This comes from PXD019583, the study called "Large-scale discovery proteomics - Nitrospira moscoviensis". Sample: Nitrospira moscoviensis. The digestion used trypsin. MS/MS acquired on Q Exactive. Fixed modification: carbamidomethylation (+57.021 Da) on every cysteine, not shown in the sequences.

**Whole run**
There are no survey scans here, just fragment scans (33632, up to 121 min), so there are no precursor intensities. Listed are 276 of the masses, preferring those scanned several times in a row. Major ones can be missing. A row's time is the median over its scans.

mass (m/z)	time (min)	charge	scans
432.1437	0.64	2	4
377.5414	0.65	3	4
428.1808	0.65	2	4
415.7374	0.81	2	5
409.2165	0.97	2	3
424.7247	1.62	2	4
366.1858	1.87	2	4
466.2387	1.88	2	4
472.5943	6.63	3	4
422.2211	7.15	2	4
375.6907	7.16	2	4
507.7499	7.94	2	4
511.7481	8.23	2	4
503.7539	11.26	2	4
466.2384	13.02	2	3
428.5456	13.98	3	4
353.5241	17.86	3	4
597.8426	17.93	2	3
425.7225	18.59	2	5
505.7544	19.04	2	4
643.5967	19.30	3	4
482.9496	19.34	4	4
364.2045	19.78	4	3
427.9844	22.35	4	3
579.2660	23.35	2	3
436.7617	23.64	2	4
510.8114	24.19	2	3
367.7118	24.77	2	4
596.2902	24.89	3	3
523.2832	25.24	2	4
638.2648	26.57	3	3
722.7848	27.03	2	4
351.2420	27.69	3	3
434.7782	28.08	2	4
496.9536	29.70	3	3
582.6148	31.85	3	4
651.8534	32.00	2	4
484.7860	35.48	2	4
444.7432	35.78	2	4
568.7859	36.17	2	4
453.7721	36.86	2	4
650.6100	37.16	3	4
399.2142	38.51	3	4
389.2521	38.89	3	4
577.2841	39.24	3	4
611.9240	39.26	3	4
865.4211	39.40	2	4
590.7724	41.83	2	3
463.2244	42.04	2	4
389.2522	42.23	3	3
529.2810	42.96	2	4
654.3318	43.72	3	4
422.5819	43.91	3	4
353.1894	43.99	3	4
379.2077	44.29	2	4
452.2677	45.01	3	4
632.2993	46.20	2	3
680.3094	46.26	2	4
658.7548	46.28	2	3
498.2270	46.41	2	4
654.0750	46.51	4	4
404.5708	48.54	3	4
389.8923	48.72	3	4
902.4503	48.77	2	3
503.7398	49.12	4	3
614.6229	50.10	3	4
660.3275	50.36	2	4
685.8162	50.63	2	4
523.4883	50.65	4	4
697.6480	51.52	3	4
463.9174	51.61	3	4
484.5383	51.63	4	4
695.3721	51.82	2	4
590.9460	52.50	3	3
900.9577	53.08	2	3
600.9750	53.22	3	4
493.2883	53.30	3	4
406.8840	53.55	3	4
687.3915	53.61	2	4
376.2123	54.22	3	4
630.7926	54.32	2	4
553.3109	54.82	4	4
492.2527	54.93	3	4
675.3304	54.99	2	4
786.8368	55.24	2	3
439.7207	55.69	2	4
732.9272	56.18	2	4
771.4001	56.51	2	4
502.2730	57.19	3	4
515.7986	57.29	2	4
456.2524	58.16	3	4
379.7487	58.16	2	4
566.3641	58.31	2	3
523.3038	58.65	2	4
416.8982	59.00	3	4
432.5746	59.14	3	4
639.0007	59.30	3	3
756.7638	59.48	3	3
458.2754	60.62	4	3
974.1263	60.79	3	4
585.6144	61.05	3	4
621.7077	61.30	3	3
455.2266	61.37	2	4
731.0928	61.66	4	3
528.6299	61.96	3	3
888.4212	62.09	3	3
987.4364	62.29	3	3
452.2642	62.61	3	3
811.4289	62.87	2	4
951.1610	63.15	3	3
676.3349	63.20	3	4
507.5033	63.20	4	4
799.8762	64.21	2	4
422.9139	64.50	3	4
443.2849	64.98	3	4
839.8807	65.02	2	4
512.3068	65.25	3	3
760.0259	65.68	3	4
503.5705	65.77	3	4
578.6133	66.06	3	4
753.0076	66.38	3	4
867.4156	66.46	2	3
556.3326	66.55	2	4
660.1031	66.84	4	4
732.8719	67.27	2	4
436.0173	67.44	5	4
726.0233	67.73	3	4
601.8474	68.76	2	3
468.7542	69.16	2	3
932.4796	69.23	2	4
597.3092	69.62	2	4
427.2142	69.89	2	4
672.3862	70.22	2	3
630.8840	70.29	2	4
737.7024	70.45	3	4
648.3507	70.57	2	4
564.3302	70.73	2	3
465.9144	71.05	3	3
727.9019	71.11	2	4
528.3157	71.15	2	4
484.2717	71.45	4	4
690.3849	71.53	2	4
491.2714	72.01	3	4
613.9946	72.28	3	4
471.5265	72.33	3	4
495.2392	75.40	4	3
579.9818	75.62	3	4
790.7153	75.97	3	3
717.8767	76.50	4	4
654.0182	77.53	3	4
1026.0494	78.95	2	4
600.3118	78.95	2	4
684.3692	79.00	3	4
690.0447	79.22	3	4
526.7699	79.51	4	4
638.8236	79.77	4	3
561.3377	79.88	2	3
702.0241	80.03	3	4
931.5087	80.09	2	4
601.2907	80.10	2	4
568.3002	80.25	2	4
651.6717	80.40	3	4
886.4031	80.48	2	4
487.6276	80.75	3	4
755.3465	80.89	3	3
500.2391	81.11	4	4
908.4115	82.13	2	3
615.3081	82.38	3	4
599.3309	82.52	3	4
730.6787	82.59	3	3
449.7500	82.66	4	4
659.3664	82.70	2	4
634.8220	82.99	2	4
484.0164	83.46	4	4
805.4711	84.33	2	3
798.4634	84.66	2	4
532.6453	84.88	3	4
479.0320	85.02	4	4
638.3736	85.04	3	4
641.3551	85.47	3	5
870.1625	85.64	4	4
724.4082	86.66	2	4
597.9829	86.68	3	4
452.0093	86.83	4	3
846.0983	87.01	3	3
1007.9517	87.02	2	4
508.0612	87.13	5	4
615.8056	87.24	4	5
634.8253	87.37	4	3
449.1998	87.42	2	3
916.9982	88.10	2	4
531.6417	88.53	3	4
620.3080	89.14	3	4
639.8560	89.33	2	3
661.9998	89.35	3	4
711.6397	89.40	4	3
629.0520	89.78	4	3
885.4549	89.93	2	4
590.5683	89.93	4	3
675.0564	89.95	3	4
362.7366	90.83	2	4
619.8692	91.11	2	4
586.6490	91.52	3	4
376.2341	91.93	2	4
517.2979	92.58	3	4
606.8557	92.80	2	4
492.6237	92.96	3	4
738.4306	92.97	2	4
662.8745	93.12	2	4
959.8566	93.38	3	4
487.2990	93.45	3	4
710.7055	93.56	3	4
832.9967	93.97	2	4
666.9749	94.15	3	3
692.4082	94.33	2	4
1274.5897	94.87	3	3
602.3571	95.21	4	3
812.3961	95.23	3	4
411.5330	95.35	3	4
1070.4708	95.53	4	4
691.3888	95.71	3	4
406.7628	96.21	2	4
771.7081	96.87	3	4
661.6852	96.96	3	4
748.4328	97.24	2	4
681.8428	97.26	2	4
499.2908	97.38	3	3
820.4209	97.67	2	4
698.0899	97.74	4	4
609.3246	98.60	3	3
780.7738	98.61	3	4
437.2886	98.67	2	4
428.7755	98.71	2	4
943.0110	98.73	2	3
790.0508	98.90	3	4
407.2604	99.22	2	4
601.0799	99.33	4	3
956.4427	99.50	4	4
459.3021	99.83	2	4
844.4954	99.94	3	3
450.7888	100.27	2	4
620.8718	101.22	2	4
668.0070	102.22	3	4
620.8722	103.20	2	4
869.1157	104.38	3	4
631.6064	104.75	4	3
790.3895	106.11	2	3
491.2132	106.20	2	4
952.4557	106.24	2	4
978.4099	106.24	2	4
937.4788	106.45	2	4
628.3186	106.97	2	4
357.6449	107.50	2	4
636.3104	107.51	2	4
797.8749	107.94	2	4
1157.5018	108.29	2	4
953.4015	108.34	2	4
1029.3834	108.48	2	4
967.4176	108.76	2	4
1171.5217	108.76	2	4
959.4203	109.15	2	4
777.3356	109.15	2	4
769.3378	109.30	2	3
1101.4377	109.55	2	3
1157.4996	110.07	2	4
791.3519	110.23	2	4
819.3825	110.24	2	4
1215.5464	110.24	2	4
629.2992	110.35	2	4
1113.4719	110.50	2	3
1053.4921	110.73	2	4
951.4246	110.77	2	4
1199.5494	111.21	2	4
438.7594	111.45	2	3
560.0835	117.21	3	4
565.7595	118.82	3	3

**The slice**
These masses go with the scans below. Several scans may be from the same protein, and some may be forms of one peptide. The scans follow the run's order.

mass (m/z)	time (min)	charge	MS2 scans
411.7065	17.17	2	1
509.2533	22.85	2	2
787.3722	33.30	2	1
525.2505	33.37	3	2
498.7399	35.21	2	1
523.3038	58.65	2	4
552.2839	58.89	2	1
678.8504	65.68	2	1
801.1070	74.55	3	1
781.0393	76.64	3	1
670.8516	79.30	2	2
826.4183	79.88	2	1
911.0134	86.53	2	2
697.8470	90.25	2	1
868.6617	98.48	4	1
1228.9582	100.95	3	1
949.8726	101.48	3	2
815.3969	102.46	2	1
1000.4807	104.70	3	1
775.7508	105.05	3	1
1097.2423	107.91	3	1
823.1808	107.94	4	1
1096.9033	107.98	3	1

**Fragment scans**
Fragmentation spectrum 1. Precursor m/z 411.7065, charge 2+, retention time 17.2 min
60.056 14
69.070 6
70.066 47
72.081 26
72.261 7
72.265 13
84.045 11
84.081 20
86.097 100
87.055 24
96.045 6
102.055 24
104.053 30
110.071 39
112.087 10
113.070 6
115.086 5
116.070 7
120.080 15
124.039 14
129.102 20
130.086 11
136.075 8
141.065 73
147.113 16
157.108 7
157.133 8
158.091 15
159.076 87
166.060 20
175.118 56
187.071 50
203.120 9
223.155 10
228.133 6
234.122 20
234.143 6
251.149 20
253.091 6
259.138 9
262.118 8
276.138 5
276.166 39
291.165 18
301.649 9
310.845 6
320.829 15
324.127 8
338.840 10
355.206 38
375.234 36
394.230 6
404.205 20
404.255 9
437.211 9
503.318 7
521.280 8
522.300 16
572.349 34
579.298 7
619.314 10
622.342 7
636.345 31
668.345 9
Assignment: GENFVTR 99%
Source protein: GDP-mannose 4,6-dehydratase (gmd, A0A0K2GG40)
Annotated peaks:
175.12  y1
276.17  y2
375.23  y3
522.30  y4
636.35  y5
187.07  b2
157.11  y1-H2O
158.09  y1-NH3
259.14  y2-NH3
619.31  y5-NH3
159.08  a2
72.08  imm V
84.05  imm E-H2O
87.06  imm N
102.06  imm E
112.09  imm R-NH3
120.08  imm F

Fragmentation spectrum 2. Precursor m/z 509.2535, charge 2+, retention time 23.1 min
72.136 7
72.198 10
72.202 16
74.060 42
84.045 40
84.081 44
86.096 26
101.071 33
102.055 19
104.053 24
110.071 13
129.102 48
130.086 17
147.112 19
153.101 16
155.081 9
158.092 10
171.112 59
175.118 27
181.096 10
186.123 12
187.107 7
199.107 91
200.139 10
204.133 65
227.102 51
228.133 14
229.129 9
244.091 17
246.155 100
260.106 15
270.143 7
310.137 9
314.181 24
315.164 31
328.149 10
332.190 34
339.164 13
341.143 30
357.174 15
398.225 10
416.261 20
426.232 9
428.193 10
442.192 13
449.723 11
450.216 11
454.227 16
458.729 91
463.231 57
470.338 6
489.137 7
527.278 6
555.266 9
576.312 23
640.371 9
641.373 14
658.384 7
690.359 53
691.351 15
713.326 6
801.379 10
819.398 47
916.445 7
Assignment: TPENIMQGK 99%
Source protein: Putative Cytochrome c (NITMOv2_0739, A0A0K2G8B3)
Annotated peaks:
147.11  y1
204.13  y2
332.19  y3
463.23  y4
576.31  y5
690.36  y6
819.40  y7
916.45  y8
458.73  y8++
199.11  b2
328.15  b3
442.19  b4
555.27  b5
129.10  y1-H2O
130.09  y1-NH3
186.12  y2-H2O
187.11  y2-NH3
314.18  y3-H2O
315.16  y3-NH3
801.38  y7-H2O
449.72  y8-H2O++
450.22  y8-NH3++
181.10  b2-H2O
310.14  b3-H2O
74.06  a1
171.11  a2
527.28  a5
200.14  internal NI-CO
227.10  internal PE
228.13  internal NI
244.09  internal EN
260.11  internal MQ
339.16  internal ENI-H2O
341.14  internal PEN
357.17  internal ENI
454.23  internal PENI
713.33  internal PENIMQ
84.05  imm E-H2O
84.08  imm K-NH3
86.10  imm L/I
101.07  imm Q
102.06  imm E
104.05  imm M

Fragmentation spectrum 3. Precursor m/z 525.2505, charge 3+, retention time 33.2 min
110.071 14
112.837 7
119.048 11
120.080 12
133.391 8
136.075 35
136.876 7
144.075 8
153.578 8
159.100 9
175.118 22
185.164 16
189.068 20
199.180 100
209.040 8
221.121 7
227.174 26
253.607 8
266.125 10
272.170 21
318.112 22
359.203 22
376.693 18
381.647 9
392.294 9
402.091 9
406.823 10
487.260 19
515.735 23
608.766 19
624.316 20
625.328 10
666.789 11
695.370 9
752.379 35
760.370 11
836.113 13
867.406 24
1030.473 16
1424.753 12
Assignment: IIMGEYDGAHQSPR 99%
Source protein: Putative Cytochrome c (NITMOv2_0739, A0A0K2G8B3)
Annotated peaks:
175.12  y1
272.17  y2
359.20  y3
487.26  y4
624.32  y5
752.38  y7
376.69  y7++
867.41  y8
1030.47  y9
515.74  y9++
608.77  y11++
227.17  b2
199.18  a2
189.07  internal MG
266.13  internal HQ
318.11  internal MGE
110.07  imm H
136.08  imm Y

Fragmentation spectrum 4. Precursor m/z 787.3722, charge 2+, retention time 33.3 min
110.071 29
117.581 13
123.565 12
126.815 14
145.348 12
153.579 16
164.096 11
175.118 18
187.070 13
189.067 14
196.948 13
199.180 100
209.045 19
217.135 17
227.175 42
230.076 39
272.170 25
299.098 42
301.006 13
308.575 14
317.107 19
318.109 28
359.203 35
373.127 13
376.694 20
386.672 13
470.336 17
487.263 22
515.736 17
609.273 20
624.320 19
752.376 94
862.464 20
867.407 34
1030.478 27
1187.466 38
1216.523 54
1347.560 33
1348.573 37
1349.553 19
Same neutral mass as scan 3, at another charge and at about the same time. The peaks in common include scan 3's y3, y4, y5, y7, y7++, y8, y9 and y9++.
Assignment: IIMGEYDGAHQSPR 99%
Source protein: Putative Cytochrome c (NITMOv2_0739, A0A0K2G8B3)
Annotated peaks:
175.12  y1
272.17  y2
359.20  y3
487.26  y4
624.32  y5
752.38  y7
376.69  y7++
867.41  y8
1030.48  y9
515.74  y9++
1216.52  y11
1347.56  y12
227.18  b2
199.18  a2
187.07  internal GE
189.07  internal MG
318.11  internal MGE
110.07  imm H
1348.57  y12 iso1

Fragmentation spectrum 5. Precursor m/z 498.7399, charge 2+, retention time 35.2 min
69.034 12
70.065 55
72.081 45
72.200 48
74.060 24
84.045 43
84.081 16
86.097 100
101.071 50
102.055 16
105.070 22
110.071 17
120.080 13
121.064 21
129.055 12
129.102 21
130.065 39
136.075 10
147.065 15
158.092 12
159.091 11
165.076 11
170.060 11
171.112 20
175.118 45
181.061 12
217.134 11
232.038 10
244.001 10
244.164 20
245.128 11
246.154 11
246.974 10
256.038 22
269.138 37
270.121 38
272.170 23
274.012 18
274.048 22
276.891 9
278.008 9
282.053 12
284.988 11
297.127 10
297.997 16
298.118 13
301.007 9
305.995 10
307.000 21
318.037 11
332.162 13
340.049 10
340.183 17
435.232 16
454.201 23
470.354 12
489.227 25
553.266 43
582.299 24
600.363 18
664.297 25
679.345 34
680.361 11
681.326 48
Assignment: ESTPFYPR 99%
Source protein: GDP-mannose 4,6-dehydratase (gmd, A0A0K2GG40)
Annotated peaks:
175.12  y1
272.17  y2
435.23  y3
582.30  y4
679.35  y5
340.18  y5++
158.09  y1-NH3
102.06  a1
70.07  imm P
74.06  imm T
84.05  imm E-H2O
120.08  imm F
136.08  imm Y

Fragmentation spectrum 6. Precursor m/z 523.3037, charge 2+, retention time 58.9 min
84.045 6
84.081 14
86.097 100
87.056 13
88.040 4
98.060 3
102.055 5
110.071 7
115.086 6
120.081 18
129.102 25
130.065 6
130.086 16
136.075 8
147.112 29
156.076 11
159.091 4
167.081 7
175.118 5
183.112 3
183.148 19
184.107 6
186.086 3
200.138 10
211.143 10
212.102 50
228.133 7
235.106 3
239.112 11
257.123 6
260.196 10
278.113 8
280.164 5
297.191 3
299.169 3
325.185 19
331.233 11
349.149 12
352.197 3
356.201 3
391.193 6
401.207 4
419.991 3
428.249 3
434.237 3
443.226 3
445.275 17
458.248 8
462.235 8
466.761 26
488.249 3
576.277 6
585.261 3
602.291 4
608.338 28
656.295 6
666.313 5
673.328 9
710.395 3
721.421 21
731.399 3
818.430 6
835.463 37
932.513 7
Assignment: LPNIYNALK 99%
Source protein: ATP synthase subunit beta (atpD, A0A0K2G7Z8)
Annotated peaks:
147.11  y1
260.20  y2
331.23  y3
445.28  y4
608.34  y5
721.42  y6
835.46  y7
932.51  y8
466.76  y8++
211.14  b2
325.19  b3
129.10  y1-H2O
130.09  y1-NH3
428.25  y4-NH3
818.43  y7-NH3
458.25  y8-NH3++
183.15  a2
297.19  a3
184.11  internal PN-CO
186.09  internal NA
200.14  internal NI-CO
212.10  internal PN
228.13  internal NI
278.11  internal YN
299.17  internal NAL
349.15  internal YNA
391.19  internal NIY
462.24  internal IYNA
488.25  internal PNIY
602.29  internal PNIYN
673.33  internal PNIYNA
84.08  imm K-NH3
86.10  imm L/I
87.06  imm N
136.08  imm Y

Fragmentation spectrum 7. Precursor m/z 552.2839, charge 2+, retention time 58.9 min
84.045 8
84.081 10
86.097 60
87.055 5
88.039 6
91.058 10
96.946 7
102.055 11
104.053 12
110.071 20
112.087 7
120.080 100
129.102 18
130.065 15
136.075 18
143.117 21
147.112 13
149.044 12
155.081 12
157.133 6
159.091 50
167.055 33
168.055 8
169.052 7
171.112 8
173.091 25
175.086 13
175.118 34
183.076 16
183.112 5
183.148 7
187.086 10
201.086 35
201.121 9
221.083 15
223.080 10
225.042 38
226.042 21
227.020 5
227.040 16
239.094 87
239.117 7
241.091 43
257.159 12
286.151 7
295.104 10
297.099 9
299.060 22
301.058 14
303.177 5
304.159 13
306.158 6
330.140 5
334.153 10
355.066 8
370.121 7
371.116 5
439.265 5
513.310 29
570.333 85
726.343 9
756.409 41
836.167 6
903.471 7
Assignment: EAFWGPIQR 99%
Source protein: Putative Cytochrome c (NITMOv2_0739, A0A0K2G8B3)
Annotated peaks:
175.12  y1
303.18  y2
513.31  y4
257.16  y4++
570.33  y5
756.41  y6
903.47  y7
201.09  b2
286.15  y2-NH3
183.08  b2-H2O
330.14  b3-H2O
102.06  a1
173.09  a2
155.08  internal GP
306.16  internal FW-CO
334.15  internal FW
84.05  imm E-H2O
86.10  imm L/I
112.09  imm R-NH3
120.08  imm F
159.09  imm W

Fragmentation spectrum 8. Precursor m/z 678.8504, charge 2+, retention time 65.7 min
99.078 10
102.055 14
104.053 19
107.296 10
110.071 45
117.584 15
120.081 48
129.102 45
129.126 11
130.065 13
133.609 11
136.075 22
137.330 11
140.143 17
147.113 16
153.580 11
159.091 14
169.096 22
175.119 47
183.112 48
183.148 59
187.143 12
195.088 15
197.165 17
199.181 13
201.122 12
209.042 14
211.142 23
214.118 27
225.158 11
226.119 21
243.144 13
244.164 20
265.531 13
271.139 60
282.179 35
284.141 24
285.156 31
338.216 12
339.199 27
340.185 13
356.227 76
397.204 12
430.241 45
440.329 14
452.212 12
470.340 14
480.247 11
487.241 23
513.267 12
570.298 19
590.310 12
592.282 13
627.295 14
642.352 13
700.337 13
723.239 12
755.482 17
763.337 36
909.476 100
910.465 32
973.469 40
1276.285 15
Assignment: GGVGLPIEGM[+15.9949]PWK 99%
Source protein: Putative Cytochrome c (NITMOv2_0739, A0A0K2G8B3)
Annotated peaks:
147.11  y1
430.24  y3
763.34  y6
973.47  y8
487.24  y8++
214.12  b3
271.14  b4
129.10  y1-H2O
570.30  y5-CH4SO
909.48  y8-CH4SO
243.14  a4
102.06  imm E
104.05  imm M
159.09  imm W

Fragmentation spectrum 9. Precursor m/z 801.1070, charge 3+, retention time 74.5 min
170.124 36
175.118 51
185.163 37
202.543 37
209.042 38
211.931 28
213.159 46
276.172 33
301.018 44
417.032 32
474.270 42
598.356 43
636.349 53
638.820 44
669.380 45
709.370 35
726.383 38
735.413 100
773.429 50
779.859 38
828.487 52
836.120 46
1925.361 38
Assignment: VLSHAQVPTNDGGLALGQAVIAAAK 60%; alternatively something unlisted 40%
Source protein: Carbamoyltransferase (hypF, A0A088NA18), if the peptide is right
Annotated peaks:
828.49  y9
213.16  b2
636.35  b6
735.41  b7
638.82  b13++
669.38  y15-NH3++
726.38  y16-NH3++
185.16  a2

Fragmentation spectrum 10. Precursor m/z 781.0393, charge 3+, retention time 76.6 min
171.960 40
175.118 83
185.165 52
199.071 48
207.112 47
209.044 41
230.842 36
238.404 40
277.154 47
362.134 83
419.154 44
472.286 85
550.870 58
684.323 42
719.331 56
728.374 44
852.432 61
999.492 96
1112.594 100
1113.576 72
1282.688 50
Assignment: ESYGIYACNGILFNHESPLR selected as M+1 85%; alternatively something unlisted 15%
Source protein: GDP-mannose 4,6-dehydratase (gmd, A0A0K2GG40)
Annotated peaks:
175.12  y1
472.29  y4
852.43  y7
999.49  y8
1112.59  y9
1282.69  y11
199.07  b2-H2O
362.13  b3-H2O
419.15  b4-H2O
277.15  internal IY

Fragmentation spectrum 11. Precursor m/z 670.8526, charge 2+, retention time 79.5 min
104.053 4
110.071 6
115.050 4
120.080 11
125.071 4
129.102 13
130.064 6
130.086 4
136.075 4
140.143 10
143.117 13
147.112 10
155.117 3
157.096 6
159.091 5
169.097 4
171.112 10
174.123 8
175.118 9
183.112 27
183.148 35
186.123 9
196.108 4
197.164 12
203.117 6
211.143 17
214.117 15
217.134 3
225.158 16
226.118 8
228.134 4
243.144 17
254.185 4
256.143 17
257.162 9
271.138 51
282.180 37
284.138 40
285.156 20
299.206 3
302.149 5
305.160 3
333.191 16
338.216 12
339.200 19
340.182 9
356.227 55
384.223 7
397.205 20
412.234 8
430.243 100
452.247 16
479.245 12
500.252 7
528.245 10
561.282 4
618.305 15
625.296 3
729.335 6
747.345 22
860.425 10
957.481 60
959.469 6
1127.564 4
Against scan 8, the neutral mass is about 16.00 Da lighter. Recurring here: scan 8's b3, b4, y1 and y3. Moved by the same mass, divided by the ion's charge: scan 8's y6 to 747.35, y8 to 957.48, y8++ to 479.25.
Assignment: GGVGLPIEGMPWK 99%
Source protein: Putative Cytochrome c (NITMOv2_0739, A0A0K2G8B3)
Annotated peaks:
147.11  y1
333.19  y2
430.24  y3
561.28  y4
618.31  y5
747.35  y6
860.43  y7
957.48  y8
479.25  y8++
115.05  b2
214.12  b3
271.14  b4
384.22  b5
129.10  y1-H2O
130.09  y1-NH3
412.23  y3-H2O
729.34  y6-H2O
196.11  b3-H2O
186.12  a3
243.14  a4
356.23  a5
340.18  internal PIE
397.21  internal PIEG
528.25  internal PIEGM
625.30  internal PIEGMP
104.05  imm M
159.09  imm W

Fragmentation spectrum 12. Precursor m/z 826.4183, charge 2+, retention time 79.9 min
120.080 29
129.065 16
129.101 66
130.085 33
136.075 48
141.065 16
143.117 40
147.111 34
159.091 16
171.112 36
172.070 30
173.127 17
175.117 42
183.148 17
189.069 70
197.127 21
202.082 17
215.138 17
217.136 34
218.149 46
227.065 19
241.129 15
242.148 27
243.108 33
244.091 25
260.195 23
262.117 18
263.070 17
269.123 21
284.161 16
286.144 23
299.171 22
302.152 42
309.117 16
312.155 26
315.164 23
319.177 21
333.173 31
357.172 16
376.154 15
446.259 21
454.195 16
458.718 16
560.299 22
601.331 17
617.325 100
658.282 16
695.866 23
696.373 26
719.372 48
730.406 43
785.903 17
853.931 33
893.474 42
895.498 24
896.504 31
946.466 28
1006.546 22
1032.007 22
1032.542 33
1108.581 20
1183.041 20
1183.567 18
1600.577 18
Assignment: MGLQDTLYIGNLDAK 99%
Source protein: GDP-mannose 4,6-dehydratase (gmd, A0A0K2GG40)
Annotated peaks:
147.11  y1
218.15  y2
333.17  y3
446.26  y4
560.30  y5
617.33  y6
730.41  y7
893.47  y8
1006.55  y9
189.07  b2
302.15  b3
129.10  y1-H2O
130.09  y1-NH3
315.16  y3-H2O
299.17  internal GLQ
136.08  imm Y

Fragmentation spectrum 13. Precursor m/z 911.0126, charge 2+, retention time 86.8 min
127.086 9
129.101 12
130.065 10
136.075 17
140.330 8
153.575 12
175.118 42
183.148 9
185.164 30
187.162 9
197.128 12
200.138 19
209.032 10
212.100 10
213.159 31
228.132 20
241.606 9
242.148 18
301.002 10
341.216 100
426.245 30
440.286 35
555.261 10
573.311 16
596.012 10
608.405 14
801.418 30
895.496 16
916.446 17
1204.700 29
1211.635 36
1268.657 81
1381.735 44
Assignment: VIQVIGPVVDVEFPPGR 99%
Source protein: ATP synthase subunit beta (atpD, A0A0K2G7Z8)
Annotated peaks:
175.12  y1
426.25  y4
573.31  y5
801.42  y7
916.45  y8
1211.64  y11
1268.66  y12
1381.74  y13
213.16  b2
341.22  b3
440.29  b4
185.16  a2
197.13  internal PV
200.14  internal QV-CO
228.13  internal QV
242.15  internal IQ

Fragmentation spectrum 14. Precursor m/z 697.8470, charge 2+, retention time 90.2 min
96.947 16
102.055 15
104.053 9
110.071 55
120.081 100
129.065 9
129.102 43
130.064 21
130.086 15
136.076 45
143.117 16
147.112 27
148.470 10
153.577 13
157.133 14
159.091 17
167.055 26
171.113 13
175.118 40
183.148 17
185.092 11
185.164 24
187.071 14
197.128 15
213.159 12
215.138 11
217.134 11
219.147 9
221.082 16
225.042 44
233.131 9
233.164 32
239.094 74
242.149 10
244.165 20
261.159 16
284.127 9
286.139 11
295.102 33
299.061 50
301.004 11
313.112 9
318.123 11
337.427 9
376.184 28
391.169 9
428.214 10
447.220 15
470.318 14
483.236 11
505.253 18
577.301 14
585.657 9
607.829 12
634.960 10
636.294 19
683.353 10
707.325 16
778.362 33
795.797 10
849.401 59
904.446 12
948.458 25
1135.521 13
Assignment: LFDAVAAAMGICR 99%
Source protein: Carbamoyltransferase (hypF, A0A088NA18)
Annotated peaks:
175.12  y1
505.25  y4
636.29  y5
707.33  y6
778.36  y7
849.40  y8
948.46  y9
261.16  b2
376.18  b3
447.22  b4
318.12  y2-NH3
233.16  a2
242.15  internal AVA
286.14  internal DAV
104.05  imm M
120.08  imm F

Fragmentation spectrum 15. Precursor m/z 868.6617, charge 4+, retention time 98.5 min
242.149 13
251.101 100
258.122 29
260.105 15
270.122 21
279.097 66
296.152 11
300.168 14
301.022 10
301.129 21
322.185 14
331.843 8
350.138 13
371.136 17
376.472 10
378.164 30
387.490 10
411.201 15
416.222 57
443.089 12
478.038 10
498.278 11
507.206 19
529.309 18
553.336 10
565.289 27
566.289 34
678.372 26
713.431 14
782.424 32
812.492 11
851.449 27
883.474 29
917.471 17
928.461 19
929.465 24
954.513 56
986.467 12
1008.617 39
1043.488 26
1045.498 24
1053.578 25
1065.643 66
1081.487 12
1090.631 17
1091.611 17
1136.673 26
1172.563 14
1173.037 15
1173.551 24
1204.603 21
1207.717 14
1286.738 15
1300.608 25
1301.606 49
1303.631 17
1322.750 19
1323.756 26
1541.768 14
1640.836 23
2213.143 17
Assignment: DYVEMQWLMLQQEHPEDFVVATGVQHSVR 90%
Source protein: GDP-mannose 4,6-dehydratase (gmd, A0A0K2GG40)
Annotated peaks:
498.28  y4
782.42  y7
883.47  y8
954.51  y9
1053.58  y10
1640.84  y15
279.10  b2
378.16  b3
507.21  b4
251.10  a2
Likely co-fragmented peptide: GWGLDAAGPVVALLPGSR/2 at m/z 868.48, with b3 301.13, y4 416.22, y5 529.31, y7 713.43, y8 812.49, y10 1008.62, y11 1065.64, y12 1136.67, y13 1207.72

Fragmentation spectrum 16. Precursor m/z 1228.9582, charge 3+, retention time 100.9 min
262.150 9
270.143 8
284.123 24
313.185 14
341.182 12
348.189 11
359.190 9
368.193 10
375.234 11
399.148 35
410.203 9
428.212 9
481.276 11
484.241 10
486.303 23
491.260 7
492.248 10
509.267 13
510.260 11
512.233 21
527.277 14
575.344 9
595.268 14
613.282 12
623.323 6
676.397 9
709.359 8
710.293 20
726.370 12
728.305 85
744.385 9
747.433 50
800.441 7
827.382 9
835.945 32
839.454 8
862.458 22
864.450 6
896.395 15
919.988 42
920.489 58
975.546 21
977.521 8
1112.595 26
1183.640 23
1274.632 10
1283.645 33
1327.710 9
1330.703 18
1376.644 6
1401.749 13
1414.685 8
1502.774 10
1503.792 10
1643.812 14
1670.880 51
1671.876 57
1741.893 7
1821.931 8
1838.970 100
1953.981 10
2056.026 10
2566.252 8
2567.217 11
Assignment: GSITSVQAIYVPADDLTDPAPATAFAHLDATTVLSR 99%
Source protein: ATP synthase subunit beta (atpD, A0A0K2G7Z8)
Annotated peaks:
262.15  y2
375.23  y3
575.34  y5
676.40  y6
747.43  y7
862.46  y8
975.55  y9
1112.60  y10
1183.64  y11
1330.70  y12
1401.75  y13
1502.77  y14
1670.88  y16
835.95  y16++
1741.89  y17
1838.97  y18
919.99  y18++
1953.98  y19
2566.25  y25
1283.65  y25++
1414.69  y27++
359.19  b4
744.39  b8
1821.93  y18-NH3
1274.63  y25-H2O++
341.18  b4-H2O
428.21  b5-H2O
527.28  b6-H2O
726.37  b8-H2O
839.45  b9-H2O
270.14  internal PAT
284.12  internal PAD
313.19  internal QAI
348.19  internal AIY
399.15  internal PADD
509.27  internal PAPATA
512.23  internal PADDL
613.28  internal PADDLT
920.49  y18++ iso1
1671.88  y16 iso1

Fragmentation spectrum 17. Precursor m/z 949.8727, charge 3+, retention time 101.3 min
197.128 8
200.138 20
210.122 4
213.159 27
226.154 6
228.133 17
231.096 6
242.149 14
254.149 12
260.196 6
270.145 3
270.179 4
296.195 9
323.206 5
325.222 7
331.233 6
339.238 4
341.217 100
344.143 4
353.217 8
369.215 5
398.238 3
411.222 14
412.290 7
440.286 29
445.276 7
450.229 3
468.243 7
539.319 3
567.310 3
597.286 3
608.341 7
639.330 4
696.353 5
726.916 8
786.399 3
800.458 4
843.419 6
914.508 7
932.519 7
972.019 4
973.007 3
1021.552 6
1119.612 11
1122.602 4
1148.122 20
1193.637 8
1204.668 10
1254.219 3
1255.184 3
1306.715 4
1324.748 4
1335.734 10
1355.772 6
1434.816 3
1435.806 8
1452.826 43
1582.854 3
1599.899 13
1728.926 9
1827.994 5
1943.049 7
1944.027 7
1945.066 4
Compared with scan 13, the neutral mass is about 1026.59 Da heavier. Shared peaks include scan 13's b2, b3 and b4. Shifted by that mass: that scan's y4 to 1452.83 (y13 here), y5 to 1599.90 (y14 here), y7 to 1827.99 (y16 here), y8 to 1943.05 (y17 here).
Assignment: VIQVIGPVVDVEFPPGRLPNIYNALK 99%
Source protein: ATP synthase subunit beta (atpD, A0A0K2G7Z8)
Annotated peaks:
260.20  y2
331.23  y3
445.28  y4
608.34  y5
932.52  y8
1355.77  y12
1452.83  y13
726.92  y13++
1599.90  y14
800.46  y14++
1728.93  y15
1827.99  y16
914.51  y16++
1943.05  y17
972.02  y17++
1021.55  y18++
1119.61  y20++
1148.12  y21++
1204.67  y22++
213.16  b2
341.22  b3
440.29  b4
1435.81  y13-NH3
1582.85  y14-NH3
323.21  b3-H2O
412.29  a4
197.13  internal PV
200.14  internal QV-CO
228.13  internal QV
242.15  internal IQ
254.15  internal GPV
270.18  internal VIG
296.20  internal PVV
344.14  internal DVE
353.22  internal GPVV
398.24  internal QVIG
411.22  internal PVVD
639.33  internal PVVDVE

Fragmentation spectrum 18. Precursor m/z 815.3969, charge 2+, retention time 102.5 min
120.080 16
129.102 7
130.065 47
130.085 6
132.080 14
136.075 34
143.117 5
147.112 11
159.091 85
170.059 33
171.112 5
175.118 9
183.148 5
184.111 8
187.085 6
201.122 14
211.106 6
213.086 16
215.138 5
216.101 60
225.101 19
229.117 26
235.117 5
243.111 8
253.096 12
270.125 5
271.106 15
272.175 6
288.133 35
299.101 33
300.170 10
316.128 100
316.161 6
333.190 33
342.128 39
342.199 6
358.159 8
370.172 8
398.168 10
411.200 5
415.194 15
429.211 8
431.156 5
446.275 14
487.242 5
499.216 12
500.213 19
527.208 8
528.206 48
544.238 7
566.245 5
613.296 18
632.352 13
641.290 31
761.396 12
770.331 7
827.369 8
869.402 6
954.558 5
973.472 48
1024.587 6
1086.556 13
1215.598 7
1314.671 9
Assignment: WEVELPDEWIWK 99%
Source protein: Putative Cytochrome c (NITMOv2_0739, A0A0K2G8B3)
Annotated peaks:
147.11  y1
333.19  y2
446.28  y3
632.35  y4
761.40  y5
973.47  y7
487.24  y7++
1086.56  y8
1215.60  y9
1314.67  y10
316.13  b2
415.19  b3
544.24  b4
869.40  b7
129.10  y1-H2O
130.09  y1-NH3
316.16  y2-NH3
288.13  a2
342.13  internal PDE
342.20  internal VEL
358.16  internal EVE
411.20  internal EWI-H2O
429.21  internal EWI
431.16  internal DEW
528.21  internal PDEW
641.29  internal PDEWI
827.37  internal PDEWIW
159.09  imm W

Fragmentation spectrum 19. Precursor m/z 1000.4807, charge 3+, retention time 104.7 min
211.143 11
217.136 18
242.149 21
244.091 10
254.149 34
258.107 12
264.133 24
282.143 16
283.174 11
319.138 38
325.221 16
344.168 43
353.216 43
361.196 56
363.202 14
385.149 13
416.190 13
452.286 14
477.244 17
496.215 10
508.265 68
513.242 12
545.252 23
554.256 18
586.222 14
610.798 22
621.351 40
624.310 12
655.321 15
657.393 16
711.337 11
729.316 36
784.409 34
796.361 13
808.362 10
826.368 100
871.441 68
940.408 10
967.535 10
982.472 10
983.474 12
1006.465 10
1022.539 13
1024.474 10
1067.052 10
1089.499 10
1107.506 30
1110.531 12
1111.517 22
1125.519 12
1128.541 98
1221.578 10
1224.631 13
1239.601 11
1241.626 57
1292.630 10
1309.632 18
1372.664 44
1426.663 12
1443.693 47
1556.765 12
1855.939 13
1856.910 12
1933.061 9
Assignment: GFNPPPANFSDPTTIAMLQESYLFWR 99%
Source protein: Putative Cytochrome c (NITMOv2_0739, A0A0K2G8B3)
Annotated peaks:
361.20  y2
508.27  y3
621.35  y4
784.41  y5
871.44  y6
1128.54  y8
1241.63  y9
1372.66  y10
1443.69  y11
1855.94  y15
1292.63  y22++
319.14  b3
416.19  b4
513.24  b5
344.17  y2-NH3
982.47  y7-H2O
1110.53  y8-H2O
1111.52  y8-NH3
1426.66  y11-NH3
496.22  b5-NH3
242.15  internal LQ
258.11  internal QE
363.20  internal PPPA
477.24  internal PPPAN
624.31  internal PPPANF
983.47  y7-H2O iso1

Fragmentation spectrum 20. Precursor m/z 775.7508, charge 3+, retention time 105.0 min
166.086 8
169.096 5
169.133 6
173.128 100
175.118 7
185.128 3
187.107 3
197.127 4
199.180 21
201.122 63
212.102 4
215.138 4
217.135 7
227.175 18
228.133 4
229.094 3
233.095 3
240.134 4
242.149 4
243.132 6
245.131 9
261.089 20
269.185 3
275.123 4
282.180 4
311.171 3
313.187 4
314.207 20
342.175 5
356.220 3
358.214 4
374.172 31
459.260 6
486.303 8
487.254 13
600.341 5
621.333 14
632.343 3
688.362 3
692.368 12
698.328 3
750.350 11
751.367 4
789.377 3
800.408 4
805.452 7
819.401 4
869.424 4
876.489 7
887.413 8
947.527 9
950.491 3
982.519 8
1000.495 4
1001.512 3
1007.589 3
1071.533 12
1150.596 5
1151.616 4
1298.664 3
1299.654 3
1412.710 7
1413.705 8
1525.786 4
Assignment: TVIIMELINNIALHHGGFSVF 99%
Source protein: ATP synthase subunit beta (atpD, A0A0K2G7Z8)
Annotated peaks:
166.09  y1
750.35  y7
887.41  y8
1000.50  y9
1071.53  y10
1298.66  y12
1412.71  y13
1525.79  y14
201.12  b2
314.21  b3
876.49  b16-H2O++
173.13  a2
169.10  internal SV-H2O
185.13  internal IA
187.11  internal SV
199.18  internal II-CO
215.14  internal EL-CO
217.14  internal IM-CO
227.18  internal II
228.13  internal IN
229.09  internal NN
233.10  internal ME-CO
243.13  internal EL
245.13  internal IM
261.09  internal ME
275.12  internal HH
342.18  internal INN
356.22  internal ELI
358.21  internal IIM
374.17  internal IME
487.25  internal IIME
1413.71  y13 iso1

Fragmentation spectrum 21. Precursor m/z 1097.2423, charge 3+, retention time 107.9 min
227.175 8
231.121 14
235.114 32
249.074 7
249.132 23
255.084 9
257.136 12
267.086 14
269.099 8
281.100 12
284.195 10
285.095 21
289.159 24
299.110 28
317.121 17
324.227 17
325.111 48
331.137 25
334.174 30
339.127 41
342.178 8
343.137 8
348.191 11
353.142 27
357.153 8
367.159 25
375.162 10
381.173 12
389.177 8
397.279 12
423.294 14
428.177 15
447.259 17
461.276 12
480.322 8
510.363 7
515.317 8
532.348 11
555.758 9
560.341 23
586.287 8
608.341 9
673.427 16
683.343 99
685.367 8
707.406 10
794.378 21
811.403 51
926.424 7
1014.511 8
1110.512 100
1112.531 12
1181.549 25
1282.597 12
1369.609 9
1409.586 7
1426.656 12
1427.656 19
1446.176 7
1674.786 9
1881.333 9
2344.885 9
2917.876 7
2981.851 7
Assignment: YAVLLLFPLLVGWQTFGSTAPSDQPPAENR selected as M+2 98%
Source protein: Putative Cytochrome c (NITMOv2_0739, A0A0K2G8B3)
Annotated peaks:
289.16  y2
586.29  y5
683.34  y6
342.18  y6++
811.40  y7
926.42  y8
1110.51  y10
555.76  y10++
1181.55  y11
1282.60  y12
1369.61  y13
1426.66  y14
1674.79  y16
334.17  b3
447.26  b4
560.34  b5
673.43  b6
794.38  y7-NH3
532.35  a5
227.18  internal LL
284.20  internal AVL
324.23  internal PLL
397.28  internal AVLL
423.29  internal PLLV
428.18  internal PSDQ
1427.66  y14 iso1

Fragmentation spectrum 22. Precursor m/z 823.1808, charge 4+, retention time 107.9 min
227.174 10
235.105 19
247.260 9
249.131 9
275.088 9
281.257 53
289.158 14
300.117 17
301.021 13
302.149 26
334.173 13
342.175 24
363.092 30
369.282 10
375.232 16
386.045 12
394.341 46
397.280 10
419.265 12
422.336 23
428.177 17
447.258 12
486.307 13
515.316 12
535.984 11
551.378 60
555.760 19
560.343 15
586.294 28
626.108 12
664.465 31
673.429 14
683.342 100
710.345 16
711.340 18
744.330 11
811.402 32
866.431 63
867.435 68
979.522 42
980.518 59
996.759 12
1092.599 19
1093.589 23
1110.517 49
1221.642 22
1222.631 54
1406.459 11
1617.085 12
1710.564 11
Assignment: YAVLLLFPLLVGWQTFGSTAPSDQPPAENR selected as M+2 90%
Source protein: Putative Cytochrome c (NITMOv2_0739, A0A0K2G8B3)
Annotated peaks:
289.16  y2
586.29  y5
683.34  y6
342.18  y6++
811.40  y7
1110.52  y10
555.76  y10++
235.11  b2
334.17  b3
447.26  b4
560.34  b5
673.43  b6
419.27  a4
300.12  internal PSD
397.28  internal AVLL
428.18  internal PSDQ

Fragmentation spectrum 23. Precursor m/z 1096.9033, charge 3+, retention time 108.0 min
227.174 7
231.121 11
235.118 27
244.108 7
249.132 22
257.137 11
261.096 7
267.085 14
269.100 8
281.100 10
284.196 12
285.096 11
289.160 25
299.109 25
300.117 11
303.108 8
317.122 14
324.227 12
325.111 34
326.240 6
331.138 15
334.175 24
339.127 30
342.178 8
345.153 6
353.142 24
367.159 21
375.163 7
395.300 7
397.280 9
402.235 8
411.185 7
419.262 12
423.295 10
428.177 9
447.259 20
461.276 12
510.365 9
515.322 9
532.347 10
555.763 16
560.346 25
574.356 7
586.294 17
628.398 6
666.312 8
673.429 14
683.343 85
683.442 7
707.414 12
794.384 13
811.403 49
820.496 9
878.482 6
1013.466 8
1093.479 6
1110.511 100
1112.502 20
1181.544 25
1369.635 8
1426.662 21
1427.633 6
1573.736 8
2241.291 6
Assignment: YAVLLLFPLLVGWQTFGSTAPSDQPPAENR selected as M+1 98%
Source protein: Putative Cytochrome c (NITMOv2_0739, A0A0K2G8B3)
Annotated peaks:
289.16  y2
586.29  y5
683.34  y6
342.18  y6++
811.40  y7
1013.47  y9
1110.51  y10
555.76  y10++
1181.54  y11
1369.64  y13
1426.66  y14
1573.74  y15
334.18  b3
447.26  b4
560.35  b5
673.43  b6
820.50  b7
666.31  y6-NH3
794.38  y7-NH3
1093.48  y10-NH3
419.26  a4
532.35  a5
227.17  internal LL
244.11  internal GW
284.20  internal AVL
300.12  internal PSD
324.23  internal PLL
397.28  internal AVLL
423.30  internal PLLV
428.18  internal PSDQ

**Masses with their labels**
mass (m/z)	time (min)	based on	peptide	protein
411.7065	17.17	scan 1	GENFVTR	gmd
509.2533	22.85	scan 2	TPENIMQGK	Putative Cytochrome c (A0A0K2G8B3)
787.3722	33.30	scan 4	IIMGEYDGAHQSPR	Putative Cytochrome c (A0A0K2G8B3)
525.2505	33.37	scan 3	IIMGEYDGAHQSPR	Putative Cytochrome c (A0A0K2G8B3)
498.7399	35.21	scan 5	ESTPFYPR	gmd
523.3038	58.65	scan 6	LPNIYNALK	atpD
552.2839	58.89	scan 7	EAFWGPIQR	Putative Cytochrome c (A0A0K2G8B3)
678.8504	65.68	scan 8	GGVGLPIEGM[+15.9949]PWK	Putative Cytochrome c (A0A0K2G8B3)
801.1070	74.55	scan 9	VLSHAQVPTNDGGLALGQAVIAAAK (uncertain)	hypF, if the peptide is right
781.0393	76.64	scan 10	ESYGIYACNGILFNHESPLR selected as M+1	gmd
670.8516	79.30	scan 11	GGVGLPIEGMPWK	Putative Cytochrome c (A0A0K2G8B3)
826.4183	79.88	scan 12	MGLQDTLYIGNLDAK	gmd
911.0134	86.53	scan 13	VIQVIGPVVDVEFPPGR	atpD
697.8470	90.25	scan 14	LFDAVAAAMGICR	hypF
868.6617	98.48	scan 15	DYVEMQWLMLQQEHPEDFVVATGVQHSVR	gmd
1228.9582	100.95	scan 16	GSITSVQAIYVPADDLTDPAPATAFAHLDATTVLSR	atpD
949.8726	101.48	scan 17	VIQVIGPVVDVEFPPGRLPNIYNALK	atpD
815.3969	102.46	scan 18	WEVELPDEWIWK	Putative Cytochrome c (A0A0K2G8B3)
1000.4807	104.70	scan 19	GFNPPPANFSDPTTIAMLQESYLFWR	Putative Cytochrome c (A0A0K2G8B3)
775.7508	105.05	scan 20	TVIIMELINNIALHHGGFSVF	atpD
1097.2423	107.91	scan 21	YAVLLLFPLLVGWQTFGSTAPSDQPPAENR selected as M+2	Putative Cytochrome c (A0A0K2G8B3)
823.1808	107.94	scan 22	YAVLLLFPLLVGWQTFGSTAPSDQPPAENR selected as M+2	Putative Cytochrome c (A0A0K2G8B3)
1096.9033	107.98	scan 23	YAVLLLFPLLVGWQTFGSTAPSDQPPAENR selected as M+1	Putative Cytochrome c (A0A0K2G8B3)

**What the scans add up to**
- Scans 1, 5, 10, 12 and 15: 5 peptides of GDP-mannose 4,6-dehydratase (gmd, A0A0K2GG40). These scans cover residues 149-156, 175-201, 212-226 and 234-262 of its 363 residues.
- Scans 2, 3, 4, 7, 8, 11, 18, 19, 21, 22 and 23: 7 peptides of Putative Cytochrome c (NITMOv2_0739, A0A0K2G8B3). These scans cover residues 60-68, 83-112, 132-140, 164-189, 193-205 and 211-236 of its 239 residues.
- Scans 6, 13, 16, 17 and 20: 5 peptides of ATP synthase subunit beta (atpD, A0A0K2G7Z8). These scans cover residues 6-31, 165-185 and 305-340 of its 480 residues.